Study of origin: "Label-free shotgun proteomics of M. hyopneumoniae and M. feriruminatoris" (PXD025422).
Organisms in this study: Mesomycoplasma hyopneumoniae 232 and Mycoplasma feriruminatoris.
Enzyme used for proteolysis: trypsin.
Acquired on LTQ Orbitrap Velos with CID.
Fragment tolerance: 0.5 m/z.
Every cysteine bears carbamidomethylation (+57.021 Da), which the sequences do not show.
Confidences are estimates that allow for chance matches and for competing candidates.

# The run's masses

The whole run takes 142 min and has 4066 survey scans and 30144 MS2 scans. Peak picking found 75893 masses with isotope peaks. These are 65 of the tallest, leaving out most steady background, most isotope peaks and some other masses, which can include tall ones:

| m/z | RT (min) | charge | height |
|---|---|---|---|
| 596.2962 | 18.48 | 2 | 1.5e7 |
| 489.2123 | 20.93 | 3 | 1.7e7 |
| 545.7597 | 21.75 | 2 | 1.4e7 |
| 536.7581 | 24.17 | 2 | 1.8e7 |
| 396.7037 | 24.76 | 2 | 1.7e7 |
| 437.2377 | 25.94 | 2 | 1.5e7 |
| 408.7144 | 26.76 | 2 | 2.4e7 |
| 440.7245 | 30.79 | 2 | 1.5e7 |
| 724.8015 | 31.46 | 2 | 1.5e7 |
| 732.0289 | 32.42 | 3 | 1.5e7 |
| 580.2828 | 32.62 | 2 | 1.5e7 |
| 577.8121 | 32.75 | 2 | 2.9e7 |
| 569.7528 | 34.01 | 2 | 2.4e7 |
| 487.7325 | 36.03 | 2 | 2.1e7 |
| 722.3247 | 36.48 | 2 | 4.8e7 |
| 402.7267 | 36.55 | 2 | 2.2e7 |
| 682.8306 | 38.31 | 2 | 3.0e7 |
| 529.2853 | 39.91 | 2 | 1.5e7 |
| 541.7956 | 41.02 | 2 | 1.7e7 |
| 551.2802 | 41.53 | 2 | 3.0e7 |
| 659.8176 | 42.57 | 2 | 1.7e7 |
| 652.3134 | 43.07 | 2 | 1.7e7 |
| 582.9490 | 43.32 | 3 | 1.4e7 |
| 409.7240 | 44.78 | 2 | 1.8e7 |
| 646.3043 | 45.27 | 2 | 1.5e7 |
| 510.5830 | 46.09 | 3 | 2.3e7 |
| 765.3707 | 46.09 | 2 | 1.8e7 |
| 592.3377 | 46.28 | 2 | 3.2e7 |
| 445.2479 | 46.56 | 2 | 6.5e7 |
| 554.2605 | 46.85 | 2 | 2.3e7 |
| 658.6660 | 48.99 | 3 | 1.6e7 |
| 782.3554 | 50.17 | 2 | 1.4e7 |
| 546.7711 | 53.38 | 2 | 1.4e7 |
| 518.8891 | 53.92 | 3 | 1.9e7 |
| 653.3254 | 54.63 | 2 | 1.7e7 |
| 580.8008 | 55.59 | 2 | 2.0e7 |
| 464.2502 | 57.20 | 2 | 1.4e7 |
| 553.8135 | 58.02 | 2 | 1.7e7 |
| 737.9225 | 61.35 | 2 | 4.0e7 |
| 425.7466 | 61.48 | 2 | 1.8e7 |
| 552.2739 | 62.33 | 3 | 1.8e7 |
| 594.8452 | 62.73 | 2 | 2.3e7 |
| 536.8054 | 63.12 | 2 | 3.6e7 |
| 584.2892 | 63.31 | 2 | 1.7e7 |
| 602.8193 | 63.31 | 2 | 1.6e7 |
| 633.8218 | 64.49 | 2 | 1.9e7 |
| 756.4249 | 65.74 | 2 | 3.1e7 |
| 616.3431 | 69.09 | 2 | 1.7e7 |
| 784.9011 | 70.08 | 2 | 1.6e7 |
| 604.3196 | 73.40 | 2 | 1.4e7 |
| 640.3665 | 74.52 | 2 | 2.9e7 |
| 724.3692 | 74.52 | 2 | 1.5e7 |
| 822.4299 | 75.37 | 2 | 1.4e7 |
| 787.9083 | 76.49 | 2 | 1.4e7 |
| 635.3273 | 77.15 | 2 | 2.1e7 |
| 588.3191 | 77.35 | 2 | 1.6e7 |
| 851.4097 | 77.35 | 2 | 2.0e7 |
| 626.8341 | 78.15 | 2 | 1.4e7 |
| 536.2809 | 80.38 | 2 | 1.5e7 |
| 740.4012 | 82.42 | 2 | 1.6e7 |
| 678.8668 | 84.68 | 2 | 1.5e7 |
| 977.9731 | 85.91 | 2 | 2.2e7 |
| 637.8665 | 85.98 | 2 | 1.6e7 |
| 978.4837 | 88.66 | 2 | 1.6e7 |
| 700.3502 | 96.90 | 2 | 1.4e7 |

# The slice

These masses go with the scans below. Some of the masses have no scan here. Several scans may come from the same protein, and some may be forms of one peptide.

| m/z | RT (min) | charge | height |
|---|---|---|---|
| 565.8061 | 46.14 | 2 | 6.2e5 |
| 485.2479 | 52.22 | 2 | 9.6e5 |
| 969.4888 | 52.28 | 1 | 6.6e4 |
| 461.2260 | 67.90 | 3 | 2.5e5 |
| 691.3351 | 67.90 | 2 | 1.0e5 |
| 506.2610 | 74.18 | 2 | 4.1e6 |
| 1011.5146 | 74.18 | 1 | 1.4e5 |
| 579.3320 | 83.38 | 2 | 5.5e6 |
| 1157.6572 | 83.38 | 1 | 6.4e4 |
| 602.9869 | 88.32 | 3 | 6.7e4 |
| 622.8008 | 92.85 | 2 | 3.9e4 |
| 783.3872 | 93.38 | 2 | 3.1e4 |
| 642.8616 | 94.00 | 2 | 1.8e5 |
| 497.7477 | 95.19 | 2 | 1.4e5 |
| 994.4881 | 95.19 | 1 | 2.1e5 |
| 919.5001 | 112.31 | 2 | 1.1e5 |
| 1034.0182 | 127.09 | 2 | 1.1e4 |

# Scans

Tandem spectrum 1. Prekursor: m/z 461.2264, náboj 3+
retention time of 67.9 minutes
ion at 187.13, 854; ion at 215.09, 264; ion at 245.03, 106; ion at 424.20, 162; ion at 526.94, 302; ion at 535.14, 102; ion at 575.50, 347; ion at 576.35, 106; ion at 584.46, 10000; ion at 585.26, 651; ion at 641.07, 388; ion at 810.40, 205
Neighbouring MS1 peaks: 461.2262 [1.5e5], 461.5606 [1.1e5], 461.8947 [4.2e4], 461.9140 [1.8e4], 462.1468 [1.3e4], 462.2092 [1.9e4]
What it could be:
1. TIDEIFDHTYK - good, 90%
Protein: Pyruvate dehydrogenase E1 component subunit alpha (pdhA, Q601D7, Mesomycoplasma hyopneumoniae)
Ion assignments:
187.13 → a(2)
215.09 → b(2)
526.94 → y(8)^2
575.50 → y(9)-H2O^2
584.46 → y(9)^2
641.07 → y(10)^2
810.40 → y(6)

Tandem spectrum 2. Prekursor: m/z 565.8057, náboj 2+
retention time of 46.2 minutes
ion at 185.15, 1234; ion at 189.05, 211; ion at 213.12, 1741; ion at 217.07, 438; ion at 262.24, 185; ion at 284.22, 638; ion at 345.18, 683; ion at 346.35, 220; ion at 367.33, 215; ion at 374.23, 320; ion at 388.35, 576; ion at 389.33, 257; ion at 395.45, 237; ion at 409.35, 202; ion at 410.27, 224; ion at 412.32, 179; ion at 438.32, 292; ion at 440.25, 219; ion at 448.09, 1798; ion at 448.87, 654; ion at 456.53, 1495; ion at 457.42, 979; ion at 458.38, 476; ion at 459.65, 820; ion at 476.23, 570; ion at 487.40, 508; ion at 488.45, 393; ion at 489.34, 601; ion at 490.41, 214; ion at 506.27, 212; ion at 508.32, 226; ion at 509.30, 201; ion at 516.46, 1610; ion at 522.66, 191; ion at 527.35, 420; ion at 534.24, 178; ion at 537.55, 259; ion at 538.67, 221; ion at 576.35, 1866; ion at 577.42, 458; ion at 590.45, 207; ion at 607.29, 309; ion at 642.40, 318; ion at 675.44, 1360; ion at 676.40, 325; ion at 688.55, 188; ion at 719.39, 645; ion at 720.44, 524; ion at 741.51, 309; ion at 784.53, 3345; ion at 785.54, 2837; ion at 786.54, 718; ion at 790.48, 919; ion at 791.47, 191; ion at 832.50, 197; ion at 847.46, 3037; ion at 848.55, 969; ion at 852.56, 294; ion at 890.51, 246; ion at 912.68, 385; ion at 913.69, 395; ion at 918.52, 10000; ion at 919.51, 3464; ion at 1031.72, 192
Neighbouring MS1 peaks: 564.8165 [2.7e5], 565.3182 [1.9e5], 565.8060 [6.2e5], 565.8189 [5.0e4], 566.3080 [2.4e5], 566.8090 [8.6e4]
What it could be:
1. VLAGDVSDNIK - firm, 99%
Protein: 5'-3' exonuclease (polA, Q5ZZV9, Mesomycoplasma hyopneumoniae)
Ion assignments:
185.15 → a(2)
213.12 → b(2)
284.22 → b(3)
374.23 → y(3)
438.32 → b(5)-H2O
459.65 → y(9)^2
489.34 → y(4)
490.41 → y(4)+i
516.46 → y(10)^2
527.35 → a(6)
576.35 → y(5)
577.42 → y(5)+i
642.40 → b(7)
675.44 → y(6)
676.40 → y(6)+i
790.48 → y(7)
791.47 → y(7)+i
847.46 → y(8)
848.55 → y(8)+i
918.52 → y(9)
919.51 → y(9)+i

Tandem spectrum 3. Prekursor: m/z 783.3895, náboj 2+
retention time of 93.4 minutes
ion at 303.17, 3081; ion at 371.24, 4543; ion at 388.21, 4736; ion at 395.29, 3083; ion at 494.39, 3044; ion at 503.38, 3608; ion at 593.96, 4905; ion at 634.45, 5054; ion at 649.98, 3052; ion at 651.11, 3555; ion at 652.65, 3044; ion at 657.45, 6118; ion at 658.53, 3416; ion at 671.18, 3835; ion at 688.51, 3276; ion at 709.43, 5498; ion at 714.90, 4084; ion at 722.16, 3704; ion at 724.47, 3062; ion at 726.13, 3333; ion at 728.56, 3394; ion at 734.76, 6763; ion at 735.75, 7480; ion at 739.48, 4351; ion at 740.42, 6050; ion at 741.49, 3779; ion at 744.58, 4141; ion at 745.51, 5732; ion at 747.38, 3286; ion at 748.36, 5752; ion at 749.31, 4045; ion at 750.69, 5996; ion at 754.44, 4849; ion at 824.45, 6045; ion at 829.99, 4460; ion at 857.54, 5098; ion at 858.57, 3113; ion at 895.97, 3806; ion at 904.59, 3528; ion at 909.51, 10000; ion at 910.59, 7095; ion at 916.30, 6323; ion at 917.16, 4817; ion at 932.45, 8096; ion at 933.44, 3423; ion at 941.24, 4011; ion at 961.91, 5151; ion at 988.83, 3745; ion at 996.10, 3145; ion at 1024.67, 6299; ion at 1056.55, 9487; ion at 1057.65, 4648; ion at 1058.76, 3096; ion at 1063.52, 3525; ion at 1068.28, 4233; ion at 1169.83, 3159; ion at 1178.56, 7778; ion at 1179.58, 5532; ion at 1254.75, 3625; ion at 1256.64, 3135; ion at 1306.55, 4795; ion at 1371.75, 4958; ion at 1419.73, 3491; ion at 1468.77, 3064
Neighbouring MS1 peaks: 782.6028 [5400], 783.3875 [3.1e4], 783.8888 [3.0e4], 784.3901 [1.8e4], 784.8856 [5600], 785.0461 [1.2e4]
What it could be:
1. PPDSLFFQMDQIK - firm, 99%
Protein: 5'-3' exonuclease (polA, Q5ZZV9, Mesomycoplasma hyopneumoniae)
Ion assignments:
388.21 → y(3)
503.38 → y(4)
634.45 → y(5)
657.45 → b(6)
658.53 → b(6)+i
909.51 → y(7)
910.59 → y(7)+i
932.45 → b(8)
933.44 → b(8)+i
1056.55 → y(8)
1057.65 → y(8)+i
1063.52 → b(9)
1169.83 → y(9)
1178.56 → b(10)
1179.58 → b(10)+i
1256.64 → y(10)
1306.55 → b(11)
1371.75 → y(11)
1419.73 → b(12)
1468.77 → y(12)

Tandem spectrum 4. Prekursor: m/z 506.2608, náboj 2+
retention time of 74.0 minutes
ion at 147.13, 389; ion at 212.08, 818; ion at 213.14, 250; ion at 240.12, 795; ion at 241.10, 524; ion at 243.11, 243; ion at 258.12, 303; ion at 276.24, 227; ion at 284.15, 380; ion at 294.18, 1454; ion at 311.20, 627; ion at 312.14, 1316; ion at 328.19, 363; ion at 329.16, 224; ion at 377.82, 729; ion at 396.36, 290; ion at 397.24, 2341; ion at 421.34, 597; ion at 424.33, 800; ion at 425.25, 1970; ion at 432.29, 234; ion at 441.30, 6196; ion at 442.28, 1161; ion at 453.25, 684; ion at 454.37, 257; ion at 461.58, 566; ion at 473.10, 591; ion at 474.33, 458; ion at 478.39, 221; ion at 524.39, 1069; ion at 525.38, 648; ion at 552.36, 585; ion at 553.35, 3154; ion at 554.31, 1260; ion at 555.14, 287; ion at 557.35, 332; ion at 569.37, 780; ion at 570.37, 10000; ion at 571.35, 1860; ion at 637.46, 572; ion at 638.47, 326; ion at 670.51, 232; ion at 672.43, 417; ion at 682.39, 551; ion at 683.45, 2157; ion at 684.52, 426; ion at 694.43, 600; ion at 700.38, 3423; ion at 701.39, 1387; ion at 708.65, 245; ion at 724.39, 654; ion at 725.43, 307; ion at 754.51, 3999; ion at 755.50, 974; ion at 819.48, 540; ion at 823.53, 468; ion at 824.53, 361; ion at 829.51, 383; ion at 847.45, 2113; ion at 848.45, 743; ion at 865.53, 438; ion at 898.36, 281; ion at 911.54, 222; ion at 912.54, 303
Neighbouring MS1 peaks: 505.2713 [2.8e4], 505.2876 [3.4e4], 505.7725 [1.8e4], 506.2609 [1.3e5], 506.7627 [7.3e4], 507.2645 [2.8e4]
What it could be:
1. QEALEFFK - firm, 99%
Protein: Pyruvate dehydrogenase E1 component subunit alpha (pdhA, Q601D7, Mesomycoplasma hyopneumoniae)
Ion assignments:
147.13 → y(1)
240.12 → b(2)-H2O
258.12 → b(2)
276.24 → y(2)-H2O
294.18 → y(2)
311.20 → b(3)-H2O
312.14 → b(3)-NH3
377.82 → y(6)^2
424.33 → b(4)-H2O or y(3)-NH3
425.25 → b(4)-NH3
441.30 → y(3)
552.36 → y(4)-H2O
553.35 → b(5)-H2O or y(4)-NH3
570.37 → y(4)
571.35 → b(5)
683.45 → y(5)
684.52 → y(5)+i
700.38 → b(6)-H2O
754.51 → y(6)
755.50 → y(6)+i
847.45 → b(7)-H2O

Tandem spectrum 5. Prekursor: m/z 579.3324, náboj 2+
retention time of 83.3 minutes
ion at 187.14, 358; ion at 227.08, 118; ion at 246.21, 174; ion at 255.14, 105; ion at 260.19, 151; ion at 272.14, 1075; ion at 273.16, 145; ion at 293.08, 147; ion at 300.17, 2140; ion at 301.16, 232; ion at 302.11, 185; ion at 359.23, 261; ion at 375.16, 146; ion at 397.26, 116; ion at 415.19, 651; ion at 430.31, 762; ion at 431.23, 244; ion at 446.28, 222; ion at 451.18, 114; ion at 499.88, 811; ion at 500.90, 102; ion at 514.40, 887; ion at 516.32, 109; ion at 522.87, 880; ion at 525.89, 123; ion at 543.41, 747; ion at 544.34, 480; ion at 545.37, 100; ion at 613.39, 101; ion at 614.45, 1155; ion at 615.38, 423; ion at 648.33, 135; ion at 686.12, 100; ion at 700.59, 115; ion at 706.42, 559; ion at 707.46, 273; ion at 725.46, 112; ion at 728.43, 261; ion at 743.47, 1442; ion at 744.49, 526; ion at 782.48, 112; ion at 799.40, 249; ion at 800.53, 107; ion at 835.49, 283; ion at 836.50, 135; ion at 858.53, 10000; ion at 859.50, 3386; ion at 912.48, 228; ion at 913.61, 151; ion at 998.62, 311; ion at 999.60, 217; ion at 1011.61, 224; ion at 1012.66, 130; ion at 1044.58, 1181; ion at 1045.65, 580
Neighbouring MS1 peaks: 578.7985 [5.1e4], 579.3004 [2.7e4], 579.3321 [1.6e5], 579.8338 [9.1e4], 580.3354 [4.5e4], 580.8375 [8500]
What it could be:
1. IWDEALAIVK - firm, 99%
Protein: Pyruvate dehydrogenase E1 component subunit alpha (pdhA, Q601D7, Mesomycoplasma hyopneumoniae)
Ion assignments:
246.21 → y(2)
272.14 → a(2)
300.17 → b(2)
359.23 → y(3)
415.19 → b(3)
430.31 → y(4)
431.23 → y(4)+i
522.87 → y(9)^2
543.41 → y(5)
614.45 → y(6)
728.43 → b(6)
743.47 → y(7)
744.49 → y(7)+i
799.40 → b(7)
800.53 → b(7)+i
858.53 → y(8)
859.50 → y(8)+i
912.48 → b(8)
913.61 → b(8)+i
1011.61 → b(9)
1012.66 → b(9)+i
1044.58 → y(9)
1045.65 → y(9)+i

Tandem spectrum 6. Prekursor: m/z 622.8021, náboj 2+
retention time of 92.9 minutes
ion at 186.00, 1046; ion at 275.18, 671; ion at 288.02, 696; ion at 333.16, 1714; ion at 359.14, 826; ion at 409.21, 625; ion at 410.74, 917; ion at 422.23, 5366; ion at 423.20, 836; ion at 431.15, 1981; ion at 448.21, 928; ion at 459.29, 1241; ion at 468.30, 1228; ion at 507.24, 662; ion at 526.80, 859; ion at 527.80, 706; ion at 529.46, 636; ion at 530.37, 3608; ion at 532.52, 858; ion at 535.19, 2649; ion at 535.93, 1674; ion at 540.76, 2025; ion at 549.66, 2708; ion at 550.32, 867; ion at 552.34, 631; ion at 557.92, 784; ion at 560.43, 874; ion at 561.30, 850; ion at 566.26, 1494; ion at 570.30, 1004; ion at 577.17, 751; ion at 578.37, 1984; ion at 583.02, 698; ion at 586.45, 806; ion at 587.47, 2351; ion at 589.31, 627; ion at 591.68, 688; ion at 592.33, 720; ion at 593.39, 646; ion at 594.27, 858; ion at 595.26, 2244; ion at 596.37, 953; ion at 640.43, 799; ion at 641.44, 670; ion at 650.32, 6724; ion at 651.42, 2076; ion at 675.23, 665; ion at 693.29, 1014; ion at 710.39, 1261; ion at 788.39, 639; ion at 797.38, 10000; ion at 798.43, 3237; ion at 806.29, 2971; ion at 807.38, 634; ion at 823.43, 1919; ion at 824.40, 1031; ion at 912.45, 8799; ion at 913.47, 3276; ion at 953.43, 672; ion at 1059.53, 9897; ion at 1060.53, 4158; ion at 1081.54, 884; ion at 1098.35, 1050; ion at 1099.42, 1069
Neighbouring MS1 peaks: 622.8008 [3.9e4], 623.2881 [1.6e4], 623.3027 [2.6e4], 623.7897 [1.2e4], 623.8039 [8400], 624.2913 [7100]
What it could be:
1. ANFDFDIFQK - firm, 99%
Protein: 5'-3' exonuclease (polA, Q5ZZV9, Mesomycoplasma hyopneumoniae)
Ion assignments:
186.00 → b(2)
275.18 → y(2)
333.16 → b(3)
422.23 → y(3)
423.20 → y(3)+i
431.15 → b(4)-NH3
448.21 → b(4)
530.37 → y(8)^2
535.19 → y(4)
577.17 → b(5)-H2O
587.47 → y(9)^2
595.26 → b(5)
596.37 → b(5)+i
650.32 → y(5)
651.42 → y(5)+i
693.29 → b(6)-NH3
710.39 → b(6)
797.38 → y(6)
798.43 → y(6)+i
806.29 → b(7)-NH3
807.38 → b(7)-NH3+i
823.43 → b(7)
824.40 → b(7)+i
912.45 → y(7)
913.47 → y(7)+i
953.43 → b(8)-NH3
1059.53 → y(8)
1060.53 → y(8)+i
1081.54 → b(9)-NH3
1098.35 → b(9)

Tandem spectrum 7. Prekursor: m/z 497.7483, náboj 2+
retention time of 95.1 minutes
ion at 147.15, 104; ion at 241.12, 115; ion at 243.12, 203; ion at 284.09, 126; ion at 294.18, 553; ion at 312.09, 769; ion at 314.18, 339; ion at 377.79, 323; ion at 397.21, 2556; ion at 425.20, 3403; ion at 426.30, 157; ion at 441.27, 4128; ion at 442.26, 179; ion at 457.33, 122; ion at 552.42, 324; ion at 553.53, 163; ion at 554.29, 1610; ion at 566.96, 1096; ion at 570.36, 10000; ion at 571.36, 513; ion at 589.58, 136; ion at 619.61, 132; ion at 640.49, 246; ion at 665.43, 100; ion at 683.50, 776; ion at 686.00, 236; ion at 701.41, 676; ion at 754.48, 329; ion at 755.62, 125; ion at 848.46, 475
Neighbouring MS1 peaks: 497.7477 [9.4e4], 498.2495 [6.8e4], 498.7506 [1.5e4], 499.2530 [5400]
Against scan 4, this peptide measures about 17.03 Da lighter. Shared peaks include scan 4's y(1), y(3), y(4), y(6) and y(6)^2. Moved by the same mass: that scan's b(2) to 241.12, b(5) to 554.29.
What it could be:
1. [-17.0265]-QEALEFFK - firm, 99%
Protein: Pyruvate dehydrogenase E1 component subunit alpha (pdhA, Q601D7, Mesomycoplasma hyopneumoniae)
Ion assignments:
147.15 → y(1)
241.12 → b(2)
312.09 → b(3)
377.79 → y(6)^2
397.21 → a(4)
425.20 → b(4)
426.30 → b(4)+i
441.27 → y(3)
442.26 → y(3)+i
552.42 → y(4)-H2O
554.29 → b(5)
570.36 → y(4)
571.36 → y(4)+i
665.43 → y(5)-H2O
701.41 → b(6)
754.48 → y(6)
755.62 → y(6)+i
848.46 → b(7)

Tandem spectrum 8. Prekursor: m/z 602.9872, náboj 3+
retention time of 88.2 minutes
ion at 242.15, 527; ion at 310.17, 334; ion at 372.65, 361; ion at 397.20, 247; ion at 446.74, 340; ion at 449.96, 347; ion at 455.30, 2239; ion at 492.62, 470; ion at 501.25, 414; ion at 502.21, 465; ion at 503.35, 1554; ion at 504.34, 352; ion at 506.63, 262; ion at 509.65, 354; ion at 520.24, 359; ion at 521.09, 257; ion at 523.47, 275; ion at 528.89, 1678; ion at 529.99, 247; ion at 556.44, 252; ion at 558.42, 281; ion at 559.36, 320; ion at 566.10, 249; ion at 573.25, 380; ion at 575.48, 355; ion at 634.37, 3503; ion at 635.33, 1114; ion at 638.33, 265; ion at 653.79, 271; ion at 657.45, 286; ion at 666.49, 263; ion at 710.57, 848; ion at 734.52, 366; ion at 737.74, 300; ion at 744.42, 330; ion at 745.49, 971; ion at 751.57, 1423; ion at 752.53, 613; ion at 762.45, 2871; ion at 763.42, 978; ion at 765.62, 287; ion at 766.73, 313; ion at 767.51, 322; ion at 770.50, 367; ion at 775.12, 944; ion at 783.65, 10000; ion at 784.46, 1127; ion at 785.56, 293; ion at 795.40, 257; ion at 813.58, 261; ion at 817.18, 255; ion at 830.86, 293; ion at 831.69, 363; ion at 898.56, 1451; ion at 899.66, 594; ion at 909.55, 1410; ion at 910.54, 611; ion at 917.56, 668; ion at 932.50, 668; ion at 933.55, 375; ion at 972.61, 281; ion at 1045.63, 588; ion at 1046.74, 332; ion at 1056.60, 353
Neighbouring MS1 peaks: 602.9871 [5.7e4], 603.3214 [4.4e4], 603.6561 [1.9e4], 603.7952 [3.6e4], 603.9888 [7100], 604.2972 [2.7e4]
Against scan 3, the neutral mass is about 241.18 Da heavier. The peaks in common include scan 3's y(4), y(5), y(7) and y(8). Shifted by that mass: that scan's b(6) to 898.56 (b(8) here).
What it could be:
1. IKPPDSLFFQMDQIK - firm, 99%
Protein: 5'-3' exonuclease (polA, Q5ZZV9, Mesomycoplasma hyopneumoniae)
Ion assignments:
449.96 → b(8)^2
455.30 → y(7)^2
503.35 → y(4)
504.34 → y(4)+i
528.89 → y(8)^2
634.37 → y(5)
635.33 → y(5)+i
638.33 → b(6)
710.57 → b(12)^2
744.42 → y(6)-H2O
745.49 → y(6)-NH3
751.57 → b(7)
752.53 → b(7)+i
762.45 → y(6)
763.42 → y(6)+i
783.65 → y(13)^2
898.56 → b(8)
899.66 → b(8)+i
909.55 → y(7)
910.54 → y(7)+i
1045.63 → b(9)
1046.74 → b(9)+i
1056.60 → y(8)

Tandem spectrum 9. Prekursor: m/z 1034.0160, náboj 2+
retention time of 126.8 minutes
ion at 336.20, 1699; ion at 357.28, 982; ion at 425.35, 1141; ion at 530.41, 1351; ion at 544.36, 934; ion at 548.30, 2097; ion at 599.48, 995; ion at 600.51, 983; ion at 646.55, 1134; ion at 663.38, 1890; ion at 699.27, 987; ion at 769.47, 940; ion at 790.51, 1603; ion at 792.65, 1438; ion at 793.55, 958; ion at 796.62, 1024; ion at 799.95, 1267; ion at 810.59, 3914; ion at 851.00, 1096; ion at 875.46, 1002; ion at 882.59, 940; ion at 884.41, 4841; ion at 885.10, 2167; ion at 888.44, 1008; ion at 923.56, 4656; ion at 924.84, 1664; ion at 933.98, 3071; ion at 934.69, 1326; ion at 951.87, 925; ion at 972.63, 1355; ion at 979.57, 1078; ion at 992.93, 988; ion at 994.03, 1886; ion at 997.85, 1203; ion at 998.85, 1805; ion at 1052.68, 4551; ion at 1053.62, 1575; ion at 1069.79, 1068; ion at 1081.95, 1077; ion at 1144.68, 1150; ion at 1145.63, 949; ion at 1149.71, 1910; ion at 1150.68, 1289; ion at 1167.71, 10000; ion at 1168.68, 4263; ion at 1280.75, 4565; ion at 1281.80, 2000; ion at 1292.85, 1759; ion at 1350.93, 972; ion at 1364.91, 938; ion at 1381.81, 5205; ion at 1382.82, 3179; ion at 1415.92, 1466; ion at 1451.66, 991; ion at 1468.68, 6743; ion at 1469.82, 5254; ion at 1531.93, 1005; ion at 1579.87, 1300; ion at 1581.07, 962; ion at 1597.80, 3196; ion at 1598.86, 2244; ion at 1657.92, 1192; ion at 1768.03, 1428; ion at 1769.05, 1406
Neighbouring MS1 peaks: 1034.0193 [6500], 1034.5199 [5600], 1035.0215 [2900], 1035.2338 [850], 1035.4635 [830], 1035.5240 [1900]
What it could be:
1. SLVGLESTIDEIFDHTYK - firm, 99%
Protein: Pyruvate dehydrogenase E1 component subunit alpha (pdhA, Q601D7, Mesomycoplasma hyopneumoniae)
Ion assignments:
357.28 → b(4)
530.41 → y(4)-H2O
548.30 → y(4)
599.48 → b(6)
663.38 → y(5)
769.47 → b(8)-H2O
810.59 → y(6)
882.59 → b(9)-H2O
884.41 → y(15)^2
923.56 → y(7)
933.98 → y(16)^2
1052.68 → y(8)
1053.62 → y(8)+i
1144.68 → b(11)
1145.63 → b(11)+i
1149.71 → y(9)-H2O
1150.68 → y(9)-H2O+i
1167.71 → y(9)
1168.68 → y(9)+i
1280.75 → y(10)
1281.80 → y(10)+i
1381.81 → y(11)
1382.82 → y(11)+i
1468.68 → y(12)
1469.82 → y(12)+i
1579.87 → y(13)-H2O
1597.80 → y(13)
1598.86 → y(13)+i
1768.03 → y(15)
1769.05 → y(15)+i

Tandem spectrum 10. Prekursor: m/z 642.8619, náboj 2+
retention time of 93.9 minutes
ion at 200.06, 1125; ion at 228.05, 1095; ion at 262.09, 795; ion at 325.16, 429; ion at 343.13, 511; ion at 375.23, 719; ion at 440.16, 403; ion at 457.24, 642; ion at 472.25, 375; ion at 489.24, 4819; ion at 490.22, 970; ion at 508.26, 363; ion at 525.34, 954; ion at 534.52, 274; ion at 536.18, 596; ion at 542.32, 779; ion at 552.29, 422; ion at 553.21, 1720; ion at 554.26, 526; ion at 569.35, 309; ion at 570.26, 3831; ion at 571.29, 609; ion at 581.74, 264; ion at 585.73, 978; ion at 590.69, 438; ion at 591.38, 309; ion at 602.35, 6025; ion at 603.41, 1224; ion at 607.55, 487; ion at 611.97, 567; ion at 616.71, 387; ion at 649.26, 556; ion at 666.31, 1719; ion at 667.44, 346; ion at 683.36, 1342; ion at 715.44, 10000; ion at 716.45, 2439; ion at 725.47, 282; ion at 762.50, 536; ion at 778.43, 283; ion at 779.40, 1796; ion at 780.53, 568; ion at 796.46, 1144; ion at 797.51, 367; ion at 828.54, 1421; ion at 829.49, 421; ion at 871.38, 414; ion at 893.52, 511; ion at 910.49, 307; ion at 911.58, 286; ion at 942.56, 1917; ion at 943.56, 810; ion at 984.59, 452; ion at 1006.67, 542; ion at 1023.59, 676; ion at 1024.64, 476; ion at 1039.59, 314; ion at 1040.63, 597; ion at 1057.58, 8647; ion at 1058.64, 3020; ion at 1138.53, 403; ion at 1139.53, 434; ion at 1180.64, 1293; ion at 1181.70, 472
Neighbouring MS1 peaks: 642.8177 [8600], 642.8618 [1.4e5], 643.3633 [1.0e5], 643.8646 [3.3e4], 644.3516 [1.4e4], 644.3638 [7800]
What it could be:
1. NLDNILLNLDK - firm, 99%
Protein: 5'-3' exonuclease (polA, Q5ZZV9, Mesomycoplasma hyopneumoniae)
Ion assignments:
200.06 → a(2)
228.05 → b(2)
262.09 → y(2)
325.16 → b(3)-H2O
343.13 → b(3)
375.23 → y(3)
440.16 → b(4)-NH3
457.24 → b(4)
472.25 → y(4)-NH3
489.24 → y(4)
490.22 → y(4)+i
542.32 → a(5)
552.29 → b(5)-H2O
553.21 → b(5)-NH3
554.26 → b(5)-NH3+i
570.26 → b(5)
571.29 → b(5)+i
585.73 → y(10)^2
602.35 → y(5)
603.41 → y(5)+i
666.31 → b(6)-NH3
667.44 → b(6)-NH3+i
683.36 → b(6)
715.44 → y(6)
716.45 → y(6)+i
778.43 → b(7)-H2O
779.40 → b(7)-NH3
780.53 → b(7)-NH3+i
796.46 → b(7)
797.51 → b(7)+i
828.54 → y(7)
829.49 → y(7)+i
893.52 → b(8)-NH3
910.49 → b(8)
942.56 → y(8)
943.56 → y(8)+i
1023.59 → b(9)
1024.64 → b(9)+i
1039.59 → y(9)-H2O
1040.63 → y(9)-NH3
1057.58 → y(9)
1058.64 → y(9)+i
1138.53 → b(10)

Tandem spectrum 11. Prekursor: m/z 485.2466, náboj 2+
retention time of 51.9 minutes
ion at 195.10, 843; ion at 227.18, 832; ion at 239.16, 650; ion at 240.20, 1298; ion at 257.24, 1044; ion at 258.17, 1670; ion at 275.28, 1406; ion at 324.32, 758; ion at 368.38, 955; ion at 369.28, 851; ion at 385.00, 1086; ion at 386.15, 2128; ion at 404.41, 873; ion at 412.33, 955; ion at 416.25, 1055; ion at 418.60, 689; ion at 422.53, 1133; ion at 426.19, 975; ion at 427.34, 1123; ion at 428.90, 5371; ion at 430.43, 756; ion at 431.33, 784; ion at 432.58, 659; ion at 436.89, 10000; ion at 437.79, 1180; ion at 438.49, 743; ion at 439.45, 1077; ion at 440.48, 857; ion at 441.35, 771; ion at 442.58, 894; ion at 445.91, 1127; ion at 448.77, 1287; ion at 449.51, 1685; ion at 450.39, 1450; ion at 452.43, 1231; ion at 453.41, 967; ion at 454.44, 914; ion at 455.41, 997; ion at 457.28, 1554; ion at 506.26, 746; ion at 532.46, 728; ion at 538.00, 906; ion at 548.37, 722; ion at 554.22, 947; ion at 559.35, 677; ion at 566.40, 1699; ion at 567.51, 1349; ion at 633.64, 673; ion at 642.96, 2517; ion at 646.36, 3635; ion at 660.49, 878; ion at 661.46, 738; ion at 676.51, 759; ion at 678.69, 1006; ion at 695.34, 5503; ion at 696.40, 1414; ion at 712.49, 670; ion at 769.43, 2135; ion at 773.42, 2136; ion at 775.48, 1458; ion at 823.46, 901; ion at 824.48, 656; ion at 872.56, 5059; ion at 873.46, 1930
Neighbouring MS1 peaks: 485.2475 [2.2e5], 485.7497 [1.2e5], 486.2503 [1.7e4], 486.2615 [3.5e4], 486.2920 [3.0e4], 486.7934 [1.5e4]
What it could be:
1. PPELEEQK - firm, 99%
Protein: Pyruvate dehydrogenase E1 component subunit alpha (pdhA, Q601D7, Mesomycoplasma hyopneumoniae)
Ion assignments:
195.10 → b(2)
257.24 → y(2)-H2O
275.28 → y(2)
324.32 → b(3)
404.41 → y(3)
436.89 → y(7)^2
548.37 → b(5)-H2O
566.40 → b(5)
646.36 → y(5)
695.34 → b(6)
696.40 → b(6)+i
775.48 → y(6)
823.46 → b(7)
872.56 → y(7)
873.46 → y(7)+i

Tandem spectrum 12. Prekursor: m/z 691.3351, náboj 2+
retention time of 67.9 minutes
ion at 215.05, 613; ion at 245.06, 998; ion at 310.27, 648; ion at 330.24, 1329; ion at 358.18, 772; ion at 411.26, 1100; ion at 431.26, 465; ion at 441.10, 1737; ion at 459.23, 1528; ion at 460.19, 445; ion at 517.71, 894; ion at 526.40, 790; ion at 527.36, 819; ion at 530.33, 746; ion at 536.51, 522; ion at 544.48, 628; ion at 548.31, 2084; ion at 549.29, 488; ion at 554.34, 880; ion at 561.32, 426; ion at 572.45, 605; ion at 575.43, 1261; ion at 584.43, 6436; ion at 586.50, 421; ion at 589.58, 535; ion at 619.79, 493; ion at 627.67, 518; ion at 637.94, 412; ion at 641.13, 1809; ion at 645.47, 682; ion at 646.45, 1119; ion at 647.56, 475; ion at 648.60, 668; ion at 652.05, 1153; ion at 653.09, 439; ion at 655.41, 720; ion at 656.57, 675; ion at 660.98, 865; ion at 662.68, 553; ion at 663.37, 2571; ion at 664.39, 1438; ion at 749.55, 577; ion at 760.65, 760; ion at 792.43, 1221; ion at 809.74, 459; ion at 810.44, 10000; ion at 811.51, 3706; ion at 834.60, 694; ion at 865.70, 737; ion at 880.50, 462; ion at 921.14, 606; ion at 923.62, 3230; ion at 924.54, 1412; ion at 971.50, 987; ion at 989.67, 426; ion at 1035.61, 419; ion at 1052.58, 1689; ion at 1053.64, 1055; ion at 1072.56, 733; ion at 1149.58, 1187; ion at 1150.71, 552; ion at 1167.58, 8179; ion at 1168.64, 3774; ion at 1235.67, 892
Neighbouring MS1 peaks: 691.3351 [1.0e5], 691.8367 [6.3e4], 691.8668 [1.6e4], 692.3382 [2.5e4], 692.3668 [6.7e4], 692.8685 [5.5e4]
The same neutral mass as scan 1, at another charge and at about the same time. Shared peaks include that scan's b(2), y(6), y(9)^2 and y(10)^2.
What it could be:
1. TIDEIFDHTYK - firm, 99%
Protein: Pyruvate dehydrogenase E1 component subunit alpha (pdhA, Q601D7, Mesomycoplasma hyopneumoniae)
Ion assignments:
215.05 → b(2)
310.27 → y(2)
330.24 → b(3)
411.26 → y(3)
431.26 → a(4)
441.10 → b(4)-H2O
459.23 → b(4)
460.19 → b(4)+i
530.33 → y(4)-H2O
548.31 → y(4)
549.29 → y(4)+i
554.34 → b(5)-H2O
572.45 → b(5)
575.43 → y(9)-H2O^2
584.43 → y(9)^2
641.13 → y(10)^2
645.47 → y(5)-H2O
663.37 → y(5)
664.39 → y(5)+i
792.43 → y(6)-H2O
810.44 → y(6)
811.51 → y(6)+i
923.62 → y(7)
924.54 → y(7)+i
971.50 → b(8)
1035.61 → y(8)-NH3
1052.58 → y(8)
1053.64 → y(8)+i
1072.56 → b(9)
1149.58 → y(9)-H2O
1150.71 → y(9)-H2O+i
1167.58 → y(9)
1168.64 → y(9)+i
1235.67 → b(10)

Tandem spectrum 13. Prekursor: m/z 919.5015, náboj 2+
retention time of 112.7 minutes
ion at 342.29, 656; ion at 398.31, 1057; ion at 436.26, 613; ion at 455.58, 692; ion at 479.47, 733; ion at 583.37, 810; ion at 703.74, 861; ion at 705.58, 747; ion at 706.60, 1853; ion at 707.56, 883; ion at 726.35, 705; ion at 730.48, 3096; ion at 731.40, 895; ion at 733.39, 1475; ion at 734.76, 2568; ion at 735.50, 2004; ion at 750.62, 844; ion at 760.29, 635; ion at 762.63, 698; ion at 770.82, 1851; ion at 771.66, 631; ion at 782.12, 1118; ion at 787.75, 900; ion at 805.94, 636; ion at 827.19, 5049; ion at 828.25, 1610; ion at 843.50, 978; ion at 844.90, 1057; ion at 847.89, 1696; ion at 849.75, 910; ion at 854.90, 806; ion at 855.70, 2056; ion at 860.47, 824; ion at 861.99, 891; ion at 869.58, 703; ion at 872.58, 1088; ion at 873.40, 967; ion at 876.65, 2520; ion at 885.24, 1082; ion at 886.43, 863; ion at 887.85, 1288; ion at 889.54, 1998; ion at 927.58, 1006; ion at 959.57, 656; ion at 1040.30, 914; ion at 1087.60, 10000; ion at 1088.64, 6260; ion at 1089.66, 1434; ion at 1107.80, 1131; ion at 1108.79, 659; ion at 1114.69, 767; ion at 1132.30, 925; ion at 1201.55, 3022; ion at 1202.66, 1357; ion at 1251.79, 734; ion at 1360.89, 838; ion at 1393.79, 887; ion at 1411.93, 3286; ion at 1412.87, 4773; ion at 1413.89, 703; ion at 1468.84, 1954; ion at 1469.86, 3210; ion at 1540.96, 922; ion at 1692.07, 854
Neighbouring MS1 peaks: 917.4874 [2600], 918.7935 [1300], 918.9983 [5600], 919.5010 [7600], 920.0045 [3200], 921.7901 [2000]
What it could be: unknown

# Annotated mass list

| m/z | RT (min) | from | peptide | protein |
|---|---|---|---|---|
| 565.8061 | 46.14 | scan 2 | VLAGDVSDNIK | polA |
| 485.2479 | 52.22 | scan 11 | PPELEEQK | pdhA |
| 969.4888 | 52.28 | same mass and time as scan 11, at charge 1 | PPELEEQK | pdhA |
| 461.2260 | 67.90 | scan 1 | TIDEIFDHTYK | pdhA |
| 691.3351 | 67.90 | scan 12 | TIDEIFDHTYK | pdhA |
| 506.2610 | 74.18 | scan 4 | QEALEFFK | pdhA |
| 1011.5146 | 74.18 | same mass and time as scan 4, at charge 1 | QEALEFFK | pdhA |
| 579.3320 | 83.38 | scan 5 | IWDEALAIVK | pdhA |
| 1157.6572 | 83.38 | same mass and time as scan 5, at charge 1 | IWDEALAIVK | pdhA |
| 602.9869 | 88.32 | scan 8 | IKPPDSLFFQMDQIK | polA |
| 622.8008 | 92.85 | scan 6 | ANFDFDIFQK | polA |
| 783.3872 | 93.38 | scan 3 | PPDSLFFQMDQIK | polA |
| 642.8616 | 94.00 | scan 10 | NLDNILLNLDK | polA |
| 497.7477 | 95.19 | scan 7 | [-17.0265]-QEALEFFK | pdhA |
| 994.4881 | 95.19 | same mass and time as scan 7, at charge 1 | [-17.0265]-QEALEFFK | pdhA |
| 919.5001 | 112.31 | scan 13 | unassigned | - |
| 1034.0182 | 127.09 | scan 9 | SLVGLESTIDEIFDHTYK | pdhA |

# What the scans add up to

- Scans 1, 4, 5, 7, 9, 11 and 12: 5 peptides of Pyruvate dehydrogenase E1 component subunit alpha (pdhA, Q601D7, Mesomycoplasma hyopneumoniae). These scans cover residues 321-330, 336-353 and 356-371 of its 374 residues.
- Scans 2, 3, 6, 8 and 10: 5 peptides of 5'-3' exonuclease (polA, Q5ZZV9, Mesomycoplasma hyopneumoniae). These scans cover residues 81-95, 185-195, 214-224 and 253-262 of its 294 residues.